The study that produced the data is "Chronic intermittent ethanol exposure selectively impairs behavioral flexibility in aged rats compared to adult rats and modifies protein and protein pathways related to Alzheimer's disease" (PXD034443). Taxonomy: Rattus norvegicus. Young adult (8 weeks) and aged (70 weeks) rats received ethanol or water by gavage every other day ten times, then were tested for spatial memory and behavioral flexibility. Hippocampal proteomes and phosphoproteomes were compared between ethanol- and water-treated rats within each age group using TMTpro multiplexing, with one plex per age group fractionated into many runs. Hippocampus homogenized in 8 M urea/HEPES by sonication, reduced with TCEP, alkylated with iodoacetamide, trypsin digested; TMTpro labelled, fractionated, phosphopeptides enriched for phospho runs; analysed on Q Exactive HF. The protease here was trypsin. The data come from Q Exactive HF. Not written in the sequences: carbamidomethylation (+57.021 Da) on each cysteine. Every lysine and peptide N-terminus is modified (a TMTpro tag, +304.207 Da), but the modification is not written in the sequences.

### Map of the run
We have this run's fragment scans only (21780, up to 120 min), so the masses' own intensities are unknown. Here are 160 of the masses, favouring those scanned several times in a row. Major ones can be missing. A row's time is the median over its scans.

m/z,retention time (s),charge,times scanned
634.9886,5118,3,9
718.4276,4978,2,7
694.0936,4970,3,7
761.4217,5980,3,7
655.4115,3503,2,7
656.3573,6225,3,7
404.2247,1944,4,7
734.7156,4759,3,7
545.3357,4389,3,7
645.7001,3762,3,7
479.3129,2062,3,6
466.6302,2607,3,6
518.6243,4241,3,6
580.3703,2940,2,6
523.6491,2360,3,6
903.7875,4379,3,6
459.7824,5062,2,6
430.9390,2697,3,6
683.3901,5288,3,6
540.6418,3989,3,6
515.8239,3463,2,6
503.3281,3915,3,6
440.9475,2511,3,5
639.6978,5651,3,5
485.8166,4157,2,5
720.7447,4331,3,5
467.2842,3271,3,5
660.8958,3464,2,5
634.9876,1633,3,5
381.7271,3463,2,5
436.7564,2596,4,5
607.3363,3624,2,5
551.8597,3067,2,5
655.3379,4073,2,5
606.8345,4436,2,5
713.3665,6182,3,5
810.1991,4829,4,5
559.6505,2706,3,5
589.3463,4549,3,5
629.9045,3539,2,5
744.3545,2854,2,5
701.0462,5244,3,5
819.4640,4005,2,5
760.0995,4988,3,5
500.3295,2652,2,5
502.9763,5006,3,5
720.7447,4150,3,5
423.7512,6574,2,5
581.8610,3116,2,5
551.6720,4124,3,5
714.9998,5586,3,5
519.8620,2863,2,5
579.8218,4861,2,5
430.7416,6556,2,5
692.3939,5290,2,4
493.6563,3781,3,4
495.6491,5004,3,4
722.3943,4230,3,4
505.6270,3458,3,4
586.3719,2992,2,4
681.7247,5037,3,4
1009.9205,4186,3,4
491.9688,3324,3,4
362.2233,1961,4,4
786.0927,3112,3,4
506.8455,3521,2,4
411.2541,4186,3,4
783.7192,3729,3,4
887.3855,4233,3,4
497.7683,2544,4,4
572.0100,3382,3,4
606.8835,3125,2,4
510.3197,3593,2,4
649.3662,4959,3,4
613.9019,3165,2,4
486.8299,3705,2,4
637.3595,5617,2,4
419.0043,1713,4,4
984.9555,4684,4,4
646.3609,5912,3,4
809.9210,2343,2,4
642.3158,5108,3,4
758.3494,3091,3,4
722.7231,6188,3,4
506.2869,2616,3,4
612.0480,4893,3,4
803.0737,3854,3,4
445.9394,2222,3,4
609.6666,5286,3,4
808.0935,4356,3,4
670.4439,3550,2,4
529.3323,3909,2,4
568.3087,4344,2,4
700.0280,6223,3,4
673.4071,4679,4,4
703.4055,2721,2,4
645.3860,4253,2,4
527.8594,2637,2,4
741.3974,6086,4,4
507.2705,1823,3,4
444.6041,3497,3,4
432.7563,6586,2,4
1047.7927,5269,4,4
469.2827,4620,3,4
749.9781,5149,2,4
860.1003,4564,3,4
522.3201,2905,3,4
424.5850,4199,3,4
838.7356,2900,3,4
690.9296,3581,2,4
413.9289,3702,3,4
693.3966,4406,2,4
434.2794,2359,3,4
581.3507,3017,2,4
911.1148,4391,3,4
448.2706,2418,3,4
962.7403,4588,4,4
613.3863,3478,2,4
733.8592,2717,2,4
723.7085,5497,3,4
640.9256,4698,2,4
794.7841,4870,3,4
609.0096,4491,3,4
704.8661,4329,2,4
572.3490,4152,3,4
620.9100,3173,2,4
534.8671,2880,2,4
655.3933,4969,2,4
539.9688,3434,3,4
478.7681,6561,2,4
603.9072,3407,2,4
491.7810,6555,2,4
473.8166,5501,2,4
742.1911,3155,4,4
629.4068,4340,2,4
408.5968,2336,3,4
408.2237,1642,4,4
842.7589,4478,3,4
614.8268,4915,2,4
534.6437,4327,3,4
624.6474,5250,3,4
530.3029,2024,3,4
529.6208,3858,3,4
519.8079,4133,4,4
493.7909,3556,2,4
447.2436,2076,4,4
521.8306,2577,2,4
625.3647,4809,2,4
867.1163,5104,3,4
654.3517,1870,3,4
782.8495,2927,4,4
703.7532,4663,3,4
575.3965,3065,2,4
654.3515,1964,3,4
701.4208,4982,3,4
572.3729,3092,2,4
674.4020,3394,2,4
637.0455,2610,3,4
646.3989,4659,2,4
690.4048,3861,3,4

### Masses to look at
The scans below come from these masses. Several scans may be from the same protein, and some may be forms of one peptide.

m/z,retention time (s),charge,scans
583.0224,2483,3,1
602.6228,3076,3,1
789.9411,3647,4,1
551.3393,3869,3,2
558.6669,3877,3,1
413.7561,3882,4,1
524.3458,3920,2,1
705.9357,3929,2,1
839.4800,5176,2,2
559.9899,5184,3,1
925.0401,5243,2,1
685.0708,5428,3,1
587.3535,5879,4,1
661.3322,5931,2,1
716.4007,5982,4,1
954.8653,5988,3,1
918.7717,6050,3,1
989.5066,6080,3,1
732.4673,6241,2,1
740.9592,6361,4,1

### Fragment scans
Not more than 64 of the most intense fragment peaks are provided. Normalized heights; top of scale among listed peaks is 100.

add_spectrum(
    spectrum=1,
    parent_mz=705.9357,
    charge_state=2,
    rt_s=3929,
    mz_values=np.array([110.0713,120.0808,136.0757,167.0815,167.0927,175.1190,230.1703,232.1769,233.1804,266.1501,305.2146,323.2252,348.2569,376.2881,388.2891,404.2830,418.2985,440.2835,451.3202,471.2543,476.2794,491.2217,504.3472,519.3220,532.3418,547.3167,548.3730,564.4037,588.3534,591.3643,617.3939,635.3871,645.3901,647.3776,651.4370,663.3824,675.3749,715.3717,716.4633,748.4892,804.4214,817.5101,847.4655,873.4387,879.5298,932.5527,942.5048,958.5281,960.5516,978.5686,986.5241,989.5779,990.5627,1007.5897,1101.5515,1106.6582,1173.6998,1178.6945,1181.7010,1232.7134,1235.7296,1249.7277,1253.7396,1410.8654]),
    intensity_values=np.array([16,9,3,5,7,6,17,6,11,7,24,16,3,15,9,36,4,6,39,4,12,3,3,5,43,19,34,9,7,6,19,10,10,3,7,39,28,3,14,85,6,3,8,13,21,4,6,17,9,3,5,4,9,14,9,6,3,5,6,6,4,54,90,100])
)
Call: VQMPSLK
Probability: 0.99
From: AHNAK nucleoprotein 2 (Ahnak2, A0A8I6AAE1)
Ion assignments: 451.3202 [y1], 564.4037 [y2], 651.4370 [y3], 748.4892 [y4], 879.5298 [y5], 1007.5897 [y6], 404.2830 [b1], 532.3418 [b2], 663.3824 [b3], 847.4655 [b5], 960.5516 [b6], 989.5779 [y6-H2O], 990.5627 [y6-NH3], 376.2881 [a1], 504.3472 [a2], 635.3871 [a3], 932.5527 [a6], 1410.8654 [precursor], 305.2146 [tag ion]

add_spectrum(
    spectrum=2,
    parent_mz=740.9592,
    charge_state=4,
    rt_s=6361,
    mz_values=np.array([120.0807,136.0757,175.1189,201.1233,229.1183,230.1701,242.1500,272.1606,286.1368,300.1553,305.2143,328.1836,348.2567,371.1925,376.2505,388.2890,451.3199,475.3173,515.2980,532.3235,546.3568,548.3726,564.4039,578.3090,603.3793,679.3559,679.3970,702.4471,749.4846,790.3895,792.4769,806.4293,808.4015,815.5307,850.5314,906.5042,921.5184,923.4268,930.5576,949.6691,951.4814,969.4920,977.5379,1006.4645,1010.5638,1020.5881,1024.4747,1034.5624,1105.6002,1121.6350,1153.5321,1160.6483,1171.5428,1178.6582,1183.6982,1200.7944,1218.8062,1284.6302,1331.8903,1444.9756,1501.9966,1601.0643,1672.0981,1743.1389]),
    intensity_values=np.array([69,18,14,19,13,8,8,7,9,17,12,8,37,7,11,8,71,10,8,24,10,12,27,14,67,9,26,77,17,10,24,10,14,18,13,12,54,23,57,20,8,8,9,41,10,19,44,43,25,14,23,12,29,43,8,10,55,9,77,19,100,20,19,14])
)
Call: LVKPTAIIGVAAIAGAFTEQILR
Probability: 0.99
From: Malic enzyme (Me3, A0A0G2K4C6)
Ion assignments: 175.1189 [y1], 906.5042 [y7], 977.5379 [y8], 1034.5624 [y9], 1105.6002 [y10], 949.6691 [b3], 1218.8062 [b6], 1331.8903 [b7], 1444.9756 [b8], 1501.9966 [b9], 1601.0643 [b10], 1672.0981 [b11], 1743.1389 [b12], 1200.7944 [b6-H2O], 242.1500 [int VAA], 371.1925 [int EQI], 702.4471 [int KPTA], 120.0807 [F immonium], 305.2143 [tag ion]

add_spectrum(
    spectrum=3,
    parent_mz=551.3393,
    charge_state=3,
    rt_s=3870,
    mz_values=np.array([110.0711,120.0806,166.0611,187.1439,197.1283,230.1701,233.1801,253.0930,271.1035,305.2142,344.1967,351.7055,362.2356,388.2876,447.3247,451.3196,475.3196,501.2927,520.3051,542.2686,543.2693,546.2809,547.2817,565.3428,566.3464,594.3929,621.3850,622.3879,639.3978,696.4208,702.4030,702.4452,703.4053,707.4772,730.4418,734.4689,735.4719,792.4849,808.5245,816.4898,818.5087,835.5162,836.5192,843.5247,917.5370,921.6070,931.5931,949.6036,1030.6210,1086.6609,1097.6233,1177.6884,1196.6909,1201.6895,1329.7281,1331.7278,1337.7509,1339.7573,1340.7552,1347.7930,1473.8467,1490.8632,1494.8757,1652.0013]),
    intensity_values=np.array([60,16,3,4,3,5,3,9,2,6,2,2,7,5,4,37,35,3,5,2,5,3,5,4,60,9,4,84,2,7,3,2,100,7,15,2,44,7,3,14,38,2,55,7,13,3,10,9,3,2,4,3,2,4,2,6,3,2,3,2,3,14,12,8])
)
Call: GLFITIHDK
Probability: 0.99
From: Malic enzyme (Me3, A0A0G2K4C6)
Ion assignments: 451.3196 [y1], 566.3464 [y2], 703.4053 [y3], 816.4898 [y4], 917.5370 [y5], 1030.6210 [y6], 1177.6884 [y7], 362.2356 [b1], 475.3196 [b2], 622.3879 [b3], 735.4719 [b4], 836.5192 [b5], 949.6036 [b6], 1086.6609 [b7], 1201.6895 [b8], 818.5087 [b5-H2O], 931.5931 [b6-H2O], 447.3247 [a2], 594.3929 [a3], 707.4772 [a4], 808.5245 [a5], 921.6070 [a6], 1652.0013 [precursor], 253.0930 [int HD], 110.0711 [H immonium], 120.0806 [F immonium], 305.2142 [tag ion]

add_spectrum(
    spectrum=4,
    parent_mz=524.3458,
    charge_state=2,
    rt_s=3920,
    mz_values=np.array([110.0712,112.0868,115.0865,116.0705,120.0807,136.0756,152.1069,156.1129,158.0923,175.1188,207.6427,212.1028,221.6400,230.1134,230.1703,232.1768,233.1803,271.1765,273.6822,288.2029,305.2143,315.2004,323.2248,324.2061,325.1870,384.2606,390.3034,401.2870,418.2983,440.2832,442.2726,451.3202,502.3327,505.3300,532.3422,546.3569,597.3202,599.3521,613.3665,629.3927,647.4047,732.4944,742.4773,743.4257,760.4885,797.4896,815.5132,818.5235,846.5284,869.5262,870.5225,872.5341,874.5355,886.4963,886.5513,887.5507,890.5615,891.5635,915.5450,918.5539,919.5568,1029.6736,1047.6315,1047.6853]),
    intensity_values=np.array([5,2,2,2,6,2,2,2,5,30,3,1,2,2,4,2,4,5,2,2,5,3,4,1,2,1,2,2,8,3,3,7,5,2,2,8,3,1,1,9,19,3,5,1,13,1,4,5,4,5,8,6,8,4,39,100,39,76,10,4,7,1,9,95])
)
Call: LGATLLR
Probability: 0.90
Next best: IGATILR, 0.05
These differ only by I and L, which have the same mass.
From: Mitochondrial glutamate carrier 1 (Slc25a22, A0A0G2K5L2) (or a close relative)
Ion assignments, assuming the first: 175.1188 [y1], 288.2029 [y2], 401.2870 [y3], 502.3327 [y4], 418.2983 [b1], 546.3569 [b3], 647.4047 [b4], 760.4885 [b5], 158.0923 [y1-NH3], 271.1765 [y2-NH3], 384.2606 [y3-NH3], 613.3665 [y6-NH3], 629.3927 [b4-H2O], 742.4773 [b5-H2O], 390.3034 [a1], 732.4944 [a5], 1047.6853 [precursor], 112.0868 [R-NH3 immonium], 305.2143 [tag ion]

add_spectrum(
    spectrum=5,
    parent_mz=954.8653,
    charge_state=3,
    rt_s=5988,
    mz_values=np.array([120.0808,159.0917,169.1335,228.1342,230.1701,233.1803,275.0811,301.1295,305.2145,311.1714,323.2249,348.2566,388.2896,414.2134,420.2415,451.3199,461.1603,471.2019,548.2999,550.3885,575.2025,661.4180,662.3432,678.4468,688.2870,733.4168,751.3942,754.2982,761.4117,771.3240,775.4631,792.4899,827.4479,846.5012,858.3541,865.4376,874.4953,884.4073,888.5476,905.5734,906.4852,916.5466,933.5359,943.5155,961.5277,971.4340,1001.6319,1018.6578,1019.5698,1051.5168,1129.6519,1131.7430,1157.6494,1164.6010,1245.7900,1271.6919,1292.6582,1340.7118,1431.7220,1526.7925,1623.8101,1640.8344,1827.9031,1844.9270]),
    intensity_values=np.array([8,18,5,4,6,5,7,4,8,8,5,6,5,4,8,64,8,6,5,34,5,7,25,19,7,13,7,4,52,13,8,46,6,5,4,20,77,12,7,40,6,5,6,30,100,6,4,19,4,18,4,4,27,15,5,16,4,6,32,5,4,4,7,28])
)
Call: DQNVLSPVNCWNLLLNQVK
Probability: 0.99
From: SLIT-ROBO Rho GTPase-activating protein 2 (Srgap2, D4A208)
Ion assignments: 451.3199 [y1], 550.3885 [y2], 678.4468 [y3], 792.4899 [y4], 905.5734 [y5], 1018.6578 [y6], 1131.7430 [y7], 1245.7900 [y8], 420.2415 [b1], 548.2999 [b2], 662.3432 [b3], 761.4117 [b4], 874.4953 [b5], 961.5277 [b6], 1157.6494 [b8], 1271.6919 [b9], 1431.7220 [b10], 1844.9270 [b13], 661.4180 [y3-NH3], 775.4631 [y4-NH3], 888.5476 [y5-NH3], 1001.6319 [y6-NH3], 943.5155 [b6-H2O], 1827.9031 [b13-NH3], 733.4168 [a4], 846.5012 [a5], 933.5359 [a6], 1129.6519 [a8], 228.1342 [int NL], 275.0811 [int NC], 301.1295 [int WN], 311.1714 [int PVN], 414.2134 [int WNL], 461.1603 [int NCW], 471.2019 [int PVNC], 575.2025 [int NCWN], 771.3240 [int PVNCWN], 159.0917 [W immonium], 305.2145 [tag ion]

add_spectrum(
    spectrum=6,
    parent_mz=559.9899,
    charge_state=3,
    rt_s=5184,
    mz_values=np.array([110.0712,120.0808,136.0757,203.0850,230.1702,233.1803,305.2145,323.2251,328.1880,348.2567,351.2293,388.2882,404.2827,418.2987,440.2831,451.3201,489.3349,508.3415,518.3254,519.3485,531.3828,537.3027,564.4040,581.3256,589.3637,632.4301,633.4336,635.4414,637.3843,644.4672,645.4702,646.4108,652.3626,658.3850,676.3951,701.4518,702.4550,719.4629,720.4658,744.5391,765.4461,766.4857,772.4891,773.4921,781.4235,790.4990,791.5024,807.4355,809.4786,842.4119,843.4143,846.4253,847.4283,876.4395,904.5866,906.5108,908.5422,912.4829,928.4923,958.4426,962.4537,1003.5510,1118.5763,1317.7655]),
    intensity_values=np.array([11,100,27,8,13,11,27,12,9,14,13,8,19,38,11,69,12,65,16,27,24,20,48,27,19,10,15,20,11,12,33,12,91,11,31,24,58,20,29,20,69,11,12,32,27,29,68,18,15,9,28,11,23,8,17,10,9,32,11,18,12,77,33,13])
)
Call: FEAIM[Oxidation]MALK
Probability: 0.99
From: Potassium channel tetramerization domain containing 4 (Kctd4, D3ZXL9)
Ion assignments: 451.3201 [y1], 564.4040 [y2], 635.4414 [y3], 766.4857 [y4], 581.3256 [b2], 652.3626 [b3], 765.4461 [b4], 912.4829 [b5], 120.0808 [F immonium], 305.2145 [tag ion]

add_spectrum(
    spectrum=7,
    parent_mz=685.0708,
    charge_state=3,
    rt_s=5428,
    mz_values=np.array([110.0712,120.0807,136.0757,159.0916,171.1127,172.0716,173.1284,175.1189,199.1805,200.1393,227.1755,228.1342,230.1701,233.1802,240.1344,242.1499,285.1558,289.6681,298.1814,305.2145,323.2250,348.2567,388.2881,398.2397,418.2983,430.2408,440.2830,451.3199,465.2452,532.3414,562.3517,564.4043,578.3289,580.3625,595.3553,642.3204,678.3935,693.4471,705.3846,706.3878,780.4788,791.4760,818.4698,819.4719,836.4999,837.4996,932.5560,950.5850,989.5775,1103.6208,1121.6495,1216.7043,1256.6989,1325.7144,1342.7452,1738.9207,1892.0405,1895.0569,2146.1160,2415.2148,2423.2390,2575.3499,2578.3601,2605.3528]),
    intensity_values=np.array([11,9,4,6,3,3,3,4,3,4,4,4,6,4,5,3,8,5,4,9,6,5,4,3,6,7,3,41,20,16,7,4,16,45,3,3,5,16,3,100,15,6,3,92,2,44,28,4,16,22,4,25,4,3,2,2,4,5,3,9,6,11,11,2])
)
Call: CLQLLGNLGSLEK
Probability: 0.99
From: Integrator complex subunit 4 (Ints4, A0ABK0LSN0)
Ion assignments: 451.3199 [y1], 580.3625 [y2], 693.4471 [y3], 780.4788 [y4], 837.4996 [y5], 950.5850 [y6], 1121.6495 [y8], 465.2452 [b1], 578.3289 [b2], 706.3878 [b3], 819.4719 [b4], 932.5560 [b5], 989.5775 [b6], 1103.6208 [b7], 1216.7043 [b8], 562.3517 [y2-H2O], 1256.6989 [b9-NH3], 1342.7452 [b10-H2O], 678.3935 [a3], 791.4760 [a4], 171.1127 [int LG], 172.0716 [int GN], 199.1805 [int LL-CO], 200.1393 [int NL-CO], 227.1755 [int LL], 228.1342 [int NL], 242.1499 [int LQ], 285.1558 [int LGN], 398.2397 [int LLGN], 305.2145 [tag ion]

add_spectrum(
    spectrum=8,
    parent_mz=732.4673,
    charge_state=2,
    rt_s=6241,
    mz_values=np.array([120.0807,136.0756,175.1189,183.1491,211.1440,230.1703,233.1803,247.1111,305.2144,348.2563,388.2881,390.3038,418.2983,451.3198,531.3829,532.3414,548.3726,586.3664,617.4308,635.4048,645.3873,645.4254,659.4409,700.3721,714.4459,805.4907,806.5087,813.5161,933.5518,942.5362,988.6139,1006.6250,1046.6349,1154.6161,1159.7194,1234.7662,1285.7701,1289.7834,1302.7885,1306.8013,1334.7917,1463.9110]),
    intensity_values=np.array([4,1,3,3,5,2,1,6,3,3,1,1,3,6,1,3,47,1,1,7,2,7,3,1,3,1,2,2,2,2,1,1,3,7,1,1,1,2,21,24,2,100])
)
Call: LLQFLSIVAR
Probability: 0.90
From: Rho GTPase activating protein 6 (Arhgap6, A0A8I6AAE4)
Ion assignments: 175.1189 [y1], 805.4907 [y7], 933.5518 [y8], 1046.6349 [y9], 418.2983 [b1], 531.3829 [b2], 659.4409 [b3], 806.5087 [b4], 1006.6250 [b6], 988.6139 [b6-H2O], 390.3038 [a1], 120.0807 [F immonium], 305.2144 [tag ion]

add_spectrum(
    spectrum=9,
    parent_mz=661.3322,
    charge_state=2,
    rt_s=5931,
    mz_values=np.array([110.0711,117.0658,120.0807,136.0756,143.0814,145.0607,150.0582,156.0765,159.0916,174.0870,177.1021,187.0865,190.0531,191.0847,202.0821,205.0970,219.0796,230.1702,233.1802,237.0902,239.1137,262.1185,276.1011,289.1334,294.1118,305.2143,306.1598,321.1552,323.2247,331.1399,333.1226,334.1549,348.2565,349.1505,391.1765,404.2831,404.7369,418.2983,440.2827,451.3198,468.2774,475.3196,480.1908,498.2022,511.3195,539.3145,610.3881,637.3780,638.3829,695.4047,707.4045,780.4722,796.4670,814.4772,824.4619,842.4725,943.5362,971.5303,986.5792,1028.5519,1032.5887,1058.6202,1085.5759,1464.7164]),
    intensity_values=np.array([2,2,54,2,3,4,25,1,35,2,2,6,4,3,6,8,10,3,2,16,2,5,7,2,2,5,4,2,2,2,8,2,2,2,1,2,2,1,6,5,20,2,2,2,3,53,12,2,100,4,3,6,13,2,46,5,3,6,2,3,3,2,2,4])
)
Call: YAVWFGGSM
Probability: 0.99
From: Actin-related protein 3 (Actr3, Q4V7C7)
Ion assignments: 150.0582 [y1], 237.0902 [y2], 294.1118 [y3], 498.2022 [y5], 468.2774 [b1], 539.3145 [b2], 638.3829 [b3], 824.4619 [b4], 971.5303 [b5], 1028.5519 [b6], 1085.5759 [b7], 219.0796 [y2-H2O], 276.1011 [y3-H2O], 333.1226 [y4-H2O], 480.1908 [y5-H2O], 440.2827 [a1], 511.3195 [a2], 610.3881 [a3], 796.4670 [a4], 943.5362 [a5], 117.0658 [int GS-CO], 145.0607 [int GS], 177.1021 [int FG-CO], 202.0821 [int GGS], 205.0970 [int FG], 262.1185 [int FGG], 306.1598 [int WF-CO], 334.1549 [int WF], 349.1505 [int FGGS], 391.1765 [int WFG], 120.0807 [F immonium], 136.0756 [Y immonium], 159.0916 [W immonium], 305.2143 [tag ion]

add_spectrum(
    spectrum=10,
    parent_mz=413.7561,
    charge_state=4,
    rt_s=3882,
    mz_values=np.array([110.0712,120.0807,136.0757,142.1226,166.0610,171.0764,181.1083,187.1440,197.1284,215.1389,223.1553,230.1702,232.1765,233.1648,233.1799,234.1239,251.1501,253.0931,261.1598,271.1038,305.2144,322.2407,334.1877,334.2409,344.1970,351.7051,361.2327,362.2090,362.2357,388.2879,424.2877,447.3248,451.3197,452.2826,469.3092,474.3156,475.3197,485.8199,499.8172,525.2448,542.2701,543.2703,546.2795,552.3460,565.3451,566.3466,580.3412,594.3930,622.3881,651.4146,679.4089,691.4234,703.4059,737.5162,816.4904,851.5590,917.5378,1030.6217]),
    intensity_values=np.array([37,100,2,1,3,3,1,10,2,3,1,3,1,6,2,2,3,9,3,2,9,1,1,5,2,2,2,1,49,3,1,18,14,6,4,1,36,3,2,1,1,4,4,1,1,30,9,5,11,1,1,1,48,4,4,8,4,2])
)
The same neutral mass as scan 3, in a different charge state and at about the same time. The peaks in common include that scan's b2, b3, y1, y2, y3, y4, y5 and y6.
Call: GLFITIHDK
Probability: 0.99
From: Malic enzyme (Me3, A0A0G2K4C6)
Ion assignments: 451.3197 [y1], 566.3466 [y2], 703.4059 [y3], 816.4904 [y4], 917.5378 [y5], 1030.6217 [y6], 362.2357 [b1], 475.3197 [b2], 622.3881 [b3], 580.3412 [y7-H2O++], 334.2409 [a1], 447.3248 [a2], 594.3930 [a3], 187.1440 [int IT-CO], 197.1284 [int IT-H2O], 215.1389 [int IT], 223.1553 [int IH-CO], 233.1648 [int LF-CO], 251.1501 [int IH], 253.0931 [int HD], 261.1598 [int LF], 344.1970 [int FIT-H2O], 362.2090 [int FIT], 110.0712 [H immonium], 120.0807 [F immonium], 305.2144 [tag ion]

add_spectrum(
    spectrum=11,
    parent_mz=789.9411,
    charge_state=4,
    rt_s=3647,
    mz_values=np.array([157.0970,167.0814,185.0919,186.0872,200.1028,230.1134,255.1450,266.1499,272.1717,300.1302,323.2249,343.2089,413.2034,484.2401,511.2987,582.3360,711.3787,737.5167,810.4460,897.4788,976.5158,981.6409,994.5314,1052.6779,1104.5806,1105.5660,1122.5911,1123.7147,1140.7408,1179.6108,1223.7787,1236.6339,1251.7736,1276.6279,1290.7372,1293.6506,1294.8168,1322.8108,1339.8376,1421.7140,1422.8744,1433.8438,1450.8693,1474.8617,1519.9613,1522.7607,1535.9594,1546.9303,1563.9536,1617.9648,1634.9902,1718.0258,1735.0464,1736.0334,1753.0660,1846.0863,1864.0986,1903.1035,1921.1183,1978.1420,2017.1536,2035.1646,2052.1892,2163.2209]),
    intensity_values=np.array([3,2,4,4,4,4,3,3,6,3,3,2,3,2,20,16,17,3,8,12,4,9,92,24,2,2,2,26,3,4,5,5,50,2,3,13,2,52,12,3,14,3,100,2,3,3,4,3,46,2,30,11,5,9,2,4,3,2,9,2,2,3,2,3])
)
Call: KMLAAQAQLATQGGGQPSVEAPAAPR
Probability: 0.99
From: Mitochondrial glutamate carrier 1 (Slc25a22, A0A0G2K5L2)
Ion assignments: 272.1717 [y2], 343.2089 [y3], 511.2987 [y5], 582.3360 [y6], 711.3787 [y7], 810.4460 [y8], 897.4788 [y9], 994.5314 [y10], 1122.5911 [y11], 1179.6108 [y12], 1236.6339 [y13], 1293.6506 [y14], 1421.7140 [y15], 1522.7607 [y16], 737.5167 [b1], 981.6409 [b3], 1052.6779 [b4], 1123.7147 [b5], 1251.7736 [b6], 1322.8108 [b7], 1450.8693 [b8], 1563.9536 [b9], 1634.9902 [b10], 1736.0334 [b11], 1864.0986 [b12], 1921.1183 [b13], 1978.1420 [b14], 2035.1646 [b15], 2163.2209 [b16], 255.1450 [y2-NH3], 976.5158 [y10-H2O], 1104.5806 [y11-H2O], 1105.5660 [y11-NH3], 1276.6279 [y14-NH3], 1433.8438 [b8-NH3], 1546.9303 [b9-NH3], 1617.9648 [b10-NH3], 1718.0258 [b11-H2O], 1846.0863 [b12-H2O], 1903.1035 [b13-H2O], 2017.1536 [b15-H2O], 1223.7787 [a6], 1294.8168 [a7], 1422.8744 [a8], 1535.9594 [a9], 157.0970 [int PS-CO], 167.0814 [int PS-H2O], 185.0919 [int PS], 186.0872 [int QG], 200.1028 [int AQ], 230.1134 [int TQ], 300.1302 [int QGGG], 413.2034 [int PSVE], 484.2401 [int PSVEA]

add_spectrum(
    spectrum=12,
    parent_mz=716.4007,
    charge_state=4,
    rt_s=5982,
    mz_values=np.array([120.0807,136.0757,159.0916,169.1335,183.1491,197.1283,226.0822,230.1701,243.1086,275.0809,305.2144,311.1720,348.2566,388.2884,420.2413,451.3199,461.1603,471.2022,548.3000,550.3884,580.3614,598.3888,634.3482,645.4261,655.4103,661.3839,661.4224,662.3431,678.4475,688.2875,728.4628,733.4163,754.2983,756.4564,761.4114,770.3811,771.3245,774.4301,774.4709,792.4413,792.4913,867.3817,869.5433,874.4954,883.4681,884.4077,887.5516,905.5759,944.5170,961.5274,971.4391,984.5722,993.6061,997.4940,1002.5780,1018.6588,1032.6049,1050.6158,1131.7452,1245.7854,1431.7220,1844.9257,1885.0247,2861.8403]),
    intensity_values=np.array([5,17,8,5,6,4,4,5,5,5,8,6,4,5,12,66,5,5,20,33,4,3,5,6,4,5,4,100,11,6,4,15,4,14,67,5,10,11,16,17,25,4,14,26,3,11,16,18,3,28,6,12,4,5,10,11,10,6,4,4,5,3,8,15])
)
The same neutral mass as scan 5, at another charge and at about the same time. The peaks in common include that scan's y1, y2, y3, y4, y5, y6, y7 and y8.
Call: DQNVLSPVNCWNLLLNQVK
Probability: 0.99
From: SLIT-ROBO Rho GTPase-activating protein 2 (Srgap2, D4A208)
Ion assignments: 451.3199 [y1], 550.3884 [y2], 678.4475 [y3], 792.4913 [y4], 905.5759 [y5], 1018.6588 [y6], 1131.7452 [y7], 1245.7854 [y8], 420.2413 [b1], 548.3000 [b2], 662.3431 [b3], 761.4114 [b4], 874.4954 [b5], 961.5274 [b6], 1431.7220 [b10], 1844.9257 [b13], 661.4224 [y3-NH3], 1885.0247 [y13-NH3], 634.3482 [a3], 733.4163 [a4], 169.1335 [int PV-CO], 197.1283 [int PV], 243.1086 [int QN], 275.0809 [int NC], 311.1720 [int PVN], 461.1603 [int NCW], 471.2022 [int PVNC], 771.3245 [int PVNCWN], 159.0916 [W immonium], 305.2144 [tag ion]

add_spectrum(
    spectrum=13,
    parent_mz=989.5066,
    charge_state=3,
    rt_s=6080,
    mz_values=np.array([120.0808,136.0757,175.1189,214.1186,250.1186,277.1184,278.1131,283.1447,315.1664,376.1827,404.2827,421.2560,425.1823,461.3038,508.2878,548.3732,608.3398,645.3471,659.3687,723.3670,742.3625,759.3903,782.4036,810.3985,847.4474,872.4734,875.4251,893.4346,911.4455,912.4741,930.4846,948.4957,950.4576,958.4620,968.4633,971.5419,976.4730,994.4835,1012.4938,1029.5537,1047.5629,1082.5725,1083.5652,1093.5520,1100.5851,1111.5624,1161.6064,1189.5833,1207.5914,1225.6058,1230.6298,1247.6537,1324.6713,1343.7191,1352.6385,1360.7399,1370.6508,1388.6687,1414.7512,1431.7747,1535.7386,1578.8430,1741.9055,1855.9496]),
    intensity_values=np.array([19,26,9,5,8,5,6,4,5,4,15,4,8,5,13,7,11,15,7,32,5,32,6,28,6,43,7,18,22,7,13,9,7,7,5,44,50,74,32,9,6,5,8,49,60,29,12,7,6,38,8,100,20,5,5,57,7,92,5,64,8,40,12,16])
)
Call: VGM[Oxidation]DSTTVNYFALFEVINHSFVR
Probability: 0.99
From: Sorting nexin-27 (Snx27, Q8K4V4)
Ion assignments: 175.1189 [y1], 421.2560 [y3], 508.2878 [y4], 645.3471 [y5], 759.3903 [y6], 872.4734 [y7], 971.5419 [y8], 1100.5851 [y9], 1247.6537 [y10], 1360.7399 [y11], 1431.7747 [y12], 1578.8430 [y13], 1741.9055 [y14], 1855.9496 [y15], 404.2827 [b1], 461.3038 [b2], 608.3398 [b3], 723.3670 [b4], 810.3985 [b5], 911.4455 [b6], 1012.4938 [b7], 1111.5624 [b8], 1225.6058 [b9], 1388.6687 [b10], 1535.7386 [b11], 742.3625 [y6-NH3], 1082.5725 [y9-H2O], 1083.5652 [y9-NH3], 1230.6298 [y10-NH3], 1343.7191 [y11-NH3], 1414.7512 [y12-NH3], 659.3687 [b4-CH4SO], 847.4474 [b6-CH4SO], 893.4346 [b6-H2O], 948.4957 [b7-CH4SO], 994.4835 [b7-H2O], 1047.5629 [b8-CH4SO], 1093.5520 [b8-H2O], 1161.6064 [b9-CH4SO], 1207.5914 [b9-H2O], 1324.6713 [b10-CH4SO], 1370.6508 [b10-H2O], 782.4036 [a5], 214.1186 [int VN], 250.1186 [int NY-CO], 277.1184 [int FE], 278.1131 [int NY], 315.1664 [int TVN], 425.1823 [int NYF], 120.0808 [F immonium], 136.0757 [Y immonium]

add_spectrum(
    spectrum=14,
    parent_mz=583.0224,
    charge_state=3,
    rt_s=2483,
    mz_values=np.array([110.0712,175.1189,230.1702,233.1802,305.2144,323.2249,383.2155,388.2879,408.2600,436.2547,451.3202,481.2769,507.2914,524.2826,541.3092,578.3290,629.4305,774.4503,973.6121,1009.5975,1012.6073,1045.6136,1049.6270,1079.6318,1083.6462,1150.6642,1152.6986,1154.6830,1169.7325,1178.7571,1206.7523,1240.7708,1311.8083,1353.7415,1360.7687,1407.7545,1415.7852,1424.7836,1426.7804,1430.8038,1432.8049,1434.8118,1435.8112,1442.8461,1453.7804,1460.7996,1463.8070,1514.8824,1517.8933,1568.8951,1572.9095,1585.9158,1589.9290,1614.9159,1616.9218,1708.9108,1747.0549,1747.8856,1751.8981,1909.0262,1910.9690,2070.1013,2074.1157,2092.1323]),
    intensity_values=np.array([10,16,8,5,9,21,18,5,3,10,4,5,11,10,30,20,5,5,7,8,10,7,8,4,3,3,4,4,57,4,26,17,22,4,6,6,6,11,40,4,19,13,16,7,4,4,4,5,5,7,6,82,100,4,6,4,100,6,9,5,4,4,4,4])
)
Call: MAAPVKPPATR
Probability: 0.99
From: SLIT-ROBO Rho GTPase-activating protein 2 (Srgap2, D4A208)
Ion assignments: 175.1189 [y1], 541.3092 [y5], 973.6121 [y6], 1169.7325 [y8], 1240.7708 [y9], 1311.8083 [y10], 436.2547 [b1], 507.2914 [b2], 578.3290 [b3], 774.4503 [b5], 1206.7523 [b6], 524.2826 [y5-NH3], 1152.6986 [y8-NH3], 408.2600 [a1], 1178.7571 [a6], 1747.0549 [precursor], 629.4305 [int PVK], 305.2144 [tag ion]

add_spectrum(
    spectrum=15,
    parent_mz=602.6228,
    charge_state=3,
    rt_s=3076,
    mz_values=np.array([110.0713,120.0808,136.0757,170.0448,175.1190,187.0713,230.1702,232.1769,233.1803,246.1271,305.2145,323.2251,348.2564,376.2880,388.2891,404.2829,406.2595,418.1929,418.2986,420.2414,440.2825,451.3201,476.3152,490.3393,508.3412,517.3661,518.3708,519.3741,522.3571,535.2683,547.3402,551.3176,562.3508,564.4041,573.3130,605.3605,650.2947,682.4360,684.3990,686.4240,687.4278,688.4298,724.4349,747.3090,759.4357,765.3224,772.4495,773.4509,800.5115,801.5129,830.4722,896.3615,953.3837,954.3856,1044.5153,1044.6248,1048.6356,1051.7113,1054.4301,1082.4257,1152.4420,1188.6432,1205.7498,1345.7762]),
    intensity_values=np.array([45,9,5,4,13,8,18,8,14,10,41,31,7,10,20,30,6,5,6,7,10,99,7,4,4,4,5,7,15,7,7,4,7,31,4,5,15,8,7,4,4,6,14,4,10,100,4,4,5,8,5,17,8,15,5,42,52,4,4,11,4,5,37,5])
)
Call: DDDDMGECLK
Probability: 0.99
From: Immunity-related GTPase family M protein (Irgm, Q6AYC2)
Ion assignments: 451.3201 [y1], 564.4041 [y2], 724.4349 [y3], 420.2414 [b1], 535.2683 [b2], 650.2947 [b3], 765.3224 [b4], 896.3615 [b5], 953.3837 [b6], 1082.4257 [b7], 747.3090 [b4-H2O], 1054.4301 [a7], 305.2145 [tag ion]

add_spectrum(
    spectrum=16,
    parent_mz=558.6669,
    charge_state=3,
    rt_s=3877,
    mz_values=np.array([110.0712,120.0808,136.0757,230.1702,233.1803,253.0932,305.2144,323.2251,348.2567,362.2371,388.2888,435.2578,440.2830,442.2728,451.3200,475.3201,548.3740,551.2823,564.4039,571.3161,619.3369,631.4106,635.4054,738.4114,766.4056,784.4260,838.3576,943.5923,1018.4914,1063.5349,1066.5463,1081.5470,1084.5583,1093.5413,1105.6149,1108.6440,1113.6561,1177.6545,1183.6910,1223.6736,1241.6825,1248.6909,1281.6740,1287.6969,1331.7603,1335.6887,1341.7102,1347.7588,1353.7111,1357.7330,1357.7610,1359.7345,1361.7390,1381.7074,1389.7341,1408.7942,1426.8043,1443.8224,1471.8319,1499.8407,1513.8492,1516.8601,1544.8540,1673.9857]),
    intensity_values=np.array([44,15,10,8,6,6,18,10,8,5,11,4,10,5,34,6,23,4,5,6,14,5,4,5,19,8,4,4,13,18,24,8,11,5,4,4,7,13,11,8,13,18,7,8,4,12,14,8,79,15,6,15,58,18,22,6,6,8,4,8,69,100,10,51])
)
Call: none found

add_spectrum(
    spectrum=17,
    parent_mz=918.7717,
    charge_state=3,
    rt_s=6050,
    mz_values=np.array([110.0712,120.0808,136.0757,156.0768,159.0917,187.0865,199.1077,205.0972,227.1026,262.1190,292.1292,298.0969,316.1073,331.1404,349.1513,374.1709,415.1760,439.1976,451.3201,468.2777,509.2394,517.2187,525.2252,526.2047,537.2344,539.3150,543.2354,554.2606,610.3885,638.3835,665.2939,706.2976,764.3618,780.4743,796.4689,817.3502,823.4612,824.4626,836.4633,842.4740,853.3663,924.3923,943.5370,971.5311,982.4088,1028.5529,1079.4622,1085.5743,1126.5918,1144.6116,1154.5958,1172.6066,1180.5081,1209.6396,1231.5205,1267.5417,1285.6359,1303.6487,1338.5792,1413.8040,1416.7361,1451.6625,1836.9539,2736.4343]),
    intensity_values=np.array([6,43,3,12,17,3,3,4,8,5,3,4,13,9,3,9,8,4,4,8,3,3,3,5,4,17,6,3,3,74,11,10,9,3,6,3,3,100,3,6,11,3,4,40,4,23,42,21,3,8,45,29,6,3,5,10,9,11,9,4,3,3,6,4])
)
Compared with scan 9, the neutral mass is about 1432.64 Da heavier. The peaks in common include scan 9's b1, b2, b3, b4, b5, b6 and b7.
Call: YAVWFGGSMLASTPEFYQVCH
Probability: 0.99
From: Actin-related protein 3 (Actr3, Q4V7C7)
Ion assignments: 156.0768 [y1], 316.1073 [y2], 415.1760 [y3], 543.2354 [y4], 706.2976 [y5], 853.3663 [y6], 982.4088 [y7], 1079.4622 [y8], 1180.5081 [y9], 1267.5417 [y10], 1338.5792 [y11], 1451.6625 [y12], 468.2777 [b1], 539.3150 [b2], 638.3835 [b3], 824.4626 [b4], 971.5311 [b5], 1028.5529 [b6], 1085.5743 [b7], 1172.6066 [b8], 1303.6487 [b9], 1416.7361 [b10], 298.0969 [y2-H2O], 525.2252 [y4-H2O], 526.2047 [y4-NH3], 1154.5958 [b8-H2O], 1285.6359 [b9-H2O], 610.3885 [a3], 796.4689 [a4], 943.5370 [a5], 1144.6116 [a8], 199.1077 [int TP], 205.0972 [int FG], 227.1026 [int PE], 262.1190 [int FGG], 292.1292 [int YQ], 349.1513 [int FGGS], 374.1709 [int PEF], 439.1976 [int FYQ], 537.2344 [int PEFY], 665.2939 [int PEFYQ], 764.3618 [int PEFYQV], 110.0712 [H immonium], 120.0808 [F immonium], 136.0757 [Y immonium], 159.0917 [W immonium]

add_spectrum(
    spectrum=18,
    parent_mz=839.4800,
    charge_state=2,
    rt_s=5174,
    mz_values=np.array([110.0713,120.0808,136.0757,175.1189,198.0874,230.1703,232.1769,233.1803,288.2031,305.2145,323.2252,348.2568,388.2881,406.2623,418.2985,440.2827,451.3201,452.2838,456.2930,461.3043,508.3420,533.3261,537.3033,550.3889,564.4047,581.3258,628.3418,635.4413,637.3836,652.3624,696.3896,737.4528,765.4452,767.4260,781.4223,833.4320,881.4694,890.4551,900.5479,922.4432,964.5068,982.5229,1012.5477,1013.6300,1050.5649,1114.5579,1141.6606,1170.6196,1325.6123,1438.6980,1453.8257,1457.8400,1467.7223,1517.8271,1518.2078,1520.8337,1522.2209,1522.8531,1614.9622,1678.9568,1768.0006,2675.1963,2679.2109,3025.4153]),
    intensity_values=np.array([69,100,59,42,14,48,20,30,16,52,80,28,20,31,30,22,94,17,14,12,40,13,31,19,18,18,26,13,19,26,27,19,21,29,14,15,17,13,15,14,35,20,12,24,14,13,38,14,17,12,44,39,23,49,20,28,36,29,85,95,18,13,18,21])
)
Same neutral mass as scan 6, in a different charge state and at about the same time. The peaks in common include that scan's b2, b3, b4, y1, y2 and y3.
Call: FEAIM[Oxidation]MALK
Probability: 0.50
Next best: FEAIMM[Oxidation]ALK, 0.45
The site of the modification is ambiguous.
From: Potassium channel tetramerization domain containing 4 (Kctd4, D3ZXL9)
Ion assignments, assuming the first: 451.3201 [y1], 564.4047 [y2], 635.4413 [y3], 452.2838 [b1], 581.3258 [b2], 652.3624 [b3], 765.4452 [b4], 1114.5579 [b7], 1050.5649 [b7-CH4SO], 737.4528 [a4], 120.0808 [F immonium], 305.2145 [tag ion]
Another precursor seems to contribute: TMPFFLEGK, 2+, precursor 839.48. Ions: 508.3420 [y2], 537.3033 [b2], 637.3836 [y3], 781.4223 [b4], 1141.6606 [y7], 1170.6196 [b7]

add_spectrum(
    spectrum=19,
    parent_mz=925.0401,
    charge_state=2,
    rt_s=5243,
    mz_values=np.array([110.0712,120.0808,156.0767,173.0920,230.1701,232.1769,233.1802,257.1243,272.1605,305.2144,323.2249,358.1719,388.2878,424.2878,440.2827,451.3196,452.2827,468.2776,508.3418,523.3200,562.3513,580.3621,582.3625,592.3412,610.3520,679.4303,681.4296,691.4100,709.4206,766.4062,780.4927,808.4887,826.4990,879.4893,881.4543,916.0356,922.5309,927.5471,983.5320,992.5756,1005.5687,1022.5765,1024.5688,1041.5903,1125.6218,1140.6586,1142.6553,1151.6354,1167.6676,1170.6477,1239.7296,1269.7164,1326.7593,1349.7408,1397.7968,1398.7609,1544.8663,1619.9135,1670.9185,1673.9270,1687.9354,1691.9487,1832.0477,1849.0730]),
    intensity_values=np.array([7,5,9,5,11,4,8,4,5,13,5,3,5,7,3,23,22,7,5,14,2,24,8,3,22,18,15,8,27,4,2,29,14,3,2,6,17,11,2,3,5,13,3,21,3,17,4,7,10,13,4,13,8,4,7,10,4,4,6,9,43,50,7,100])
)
Call: FASVVNTFVEK
Probability: 0.99
From: Nudix hydrolase 15 (Nudt15, A0ABK0M5Z8)
Ion assignments: 451.3196 [y1], 580.3621 [y2], 679.4303 [y3], 826.4990 [y4], 927.5471 [y5], 1041.5903 [y6], 1140.6586 [y7], 1239.7296 [y8], 1326.7593 [y9], 1397.7968 [y10], 452.2827 [b1], 523.3200 [b2], 610.3520 [b3], 709.4206 [b4], 808.4887 [b5], 922.5309 [b6], 1170.6477 [b8], 1269.7164 [b9], 1398.7609 [b10], 562.3513 [y2-H2O], 1024.5688 [y6-NH3], 592.3412 [b3-H2O], 691.4100 [b4-H2O], 1005.5687 [b7-H2O], 424.2878 [a1], 582.3625 [a3], 681.4296 [a4], 780.4927 [a5], 1142.6553 [a8], 916.0356 [precursor-H2O++], 1849.0730 [precursor], 120.0808 [F immonium], 305.2144 [tag ion]

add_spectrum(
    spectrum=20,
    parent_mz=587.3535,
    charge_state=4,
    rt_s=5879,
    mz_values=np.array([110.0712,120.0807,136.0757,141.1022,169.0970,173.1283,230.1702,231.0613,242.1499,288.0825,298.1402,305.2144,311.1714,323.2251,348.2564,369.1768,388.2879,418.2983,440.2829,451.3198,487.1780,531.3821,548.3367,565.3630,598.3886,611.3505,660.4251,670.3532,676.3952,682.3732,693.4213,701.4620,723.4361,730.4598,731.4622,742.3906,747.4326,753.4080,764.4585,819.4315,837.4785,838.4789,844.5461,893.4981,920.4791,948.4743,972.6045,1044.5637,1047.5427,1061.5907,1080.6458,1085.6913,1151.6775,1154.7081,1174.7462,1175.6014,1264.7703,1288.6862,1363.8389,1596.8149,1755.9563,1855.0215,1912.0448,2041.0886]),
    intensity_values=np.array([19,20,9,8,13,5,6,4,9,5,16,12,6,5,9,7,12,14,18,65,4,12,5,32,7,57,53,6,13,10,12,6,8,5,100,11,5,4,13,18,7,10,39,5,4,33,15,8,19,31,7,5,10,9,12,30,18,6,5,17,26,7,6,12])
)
Call: LLEALQLSLPAEAQNK
Probability: 0.99
From: Rho GTPase activating protein 6 (Arhgap6, A0A8I6AAE4)
Ion assignments: 451.3198 [y1], 565.3630 [y2], 693.4213 [y3], 764.4585 [y4], 893.4981 [y5], 1061.5907 [y7], 418.2983 [b1], 531.3821 [b2], 660.4251 [b3], 731.4622 [b4], 844.5461 [b5], 972.6045 [b6], 1085.6913 [b7], 548.3367 [y2-NH3], 676.3952 [y3-NH3], 747.4326 [y4-NH3], 1044.5637 [y7-NH3], 1154.7081 [b8-H2O], 141.1022 [int PA-CO], 169.0970 [int PA], 242.1499 [int LQ], 298.1402 [int PAE], 369.1768 [int PAEA], 305.2144 [tag ion]

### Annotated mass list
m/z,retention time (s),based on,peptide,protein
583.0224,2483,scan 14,MAAPVKPPATR,Srgap2
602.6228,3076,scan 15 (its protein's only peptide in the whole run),DDDDMGECLK,Irgm (rests on one peptide)
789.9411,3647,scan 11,KMLAAQAQLATQGGGQPSVEAPAAPR,Slc25a22
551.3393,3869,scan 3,GLFITIHDK,Me3
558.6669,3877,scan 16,no label,-
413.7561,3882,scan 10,GLFITIHDK,Me3
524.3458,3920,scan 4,LGATLLR,Slc25a22 (or a close relative)
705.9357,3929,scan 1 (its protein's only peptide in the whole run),VQMPSLK,Ahnak2 (rests on one peptide)
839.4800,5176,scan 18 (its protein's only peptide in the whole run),FEAIM[Oxidation]MALK (site uncertain),Kctd4 (rests on one peptide)
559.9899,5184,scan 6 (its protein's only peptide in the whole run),FEAIM[Oxidation]MALK,Kctd4 (rests on one peptide)
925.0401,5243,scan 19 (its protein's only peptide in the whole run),FASVVNTFVEK,Nudt15 (rests on one peptide)
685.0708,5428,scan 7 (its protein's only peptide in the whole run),CLQLLGNLGSLEK,Ints4 (rests on one peptide)
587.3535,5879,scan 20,LLEALQLSLPAEAQNK,Arhgap6
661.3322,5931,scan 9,YAVWFGGSM,Actr3
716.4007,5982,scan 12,DQNVLSPVNCWNLLLNQVK,Srgap2
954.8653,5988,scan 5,DQNVLSPVNCWNLLLNQVK,Srgap2
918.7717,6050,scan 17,YAVWFGGSMLASTPEFYQVCH,Actr3
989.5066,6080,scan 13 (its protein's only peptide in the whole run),VGM[Oxidation]DSTTVNYFALFEVINHSFVR,Snx27 (rests on one peptide)
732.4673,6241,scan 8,LLQFLSIVAR,Arhgap6
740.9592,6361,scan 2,LVKPTAIIGVAAIAGAFTEQILR,Me3

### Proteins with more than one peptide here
- Scans 2, 3 and 10: 2 peptides of Malic enzyme (Me3, A0A0G2K4C6). These scans cover residues 157-165 and 459-481 of its 658 residues.
- Scans 4 and 11: 2 peptides of Mitochondrial glutamate carrier 1 (Slc25a22, A0A0G2K5L2). These scans cover residues 142-167 and 190-196 of its 323 residues. 1 of the peptides could also come from a close relative.
- Scans 5, 12 and 14: 2 peptides of SLIT-ROBO Rho GTPase-activating protein 2 (Srgap2, D4A208). These scans cover residues 89-107 and 1030-1040 of its 1071 residues.
- Scans 8 and 20: 2 peptides of Rho GTPase activating protein 6 (Arhgap6, A0A8I6AAE4). These scans cover residues 376-391 and 521-530 of its 985 residues.
- Scans 9 and 17: 2 peptides of Actin-related protein 3 (Actr3, Q4V7C7). These scans cover residues 375-395 of its 418 residues.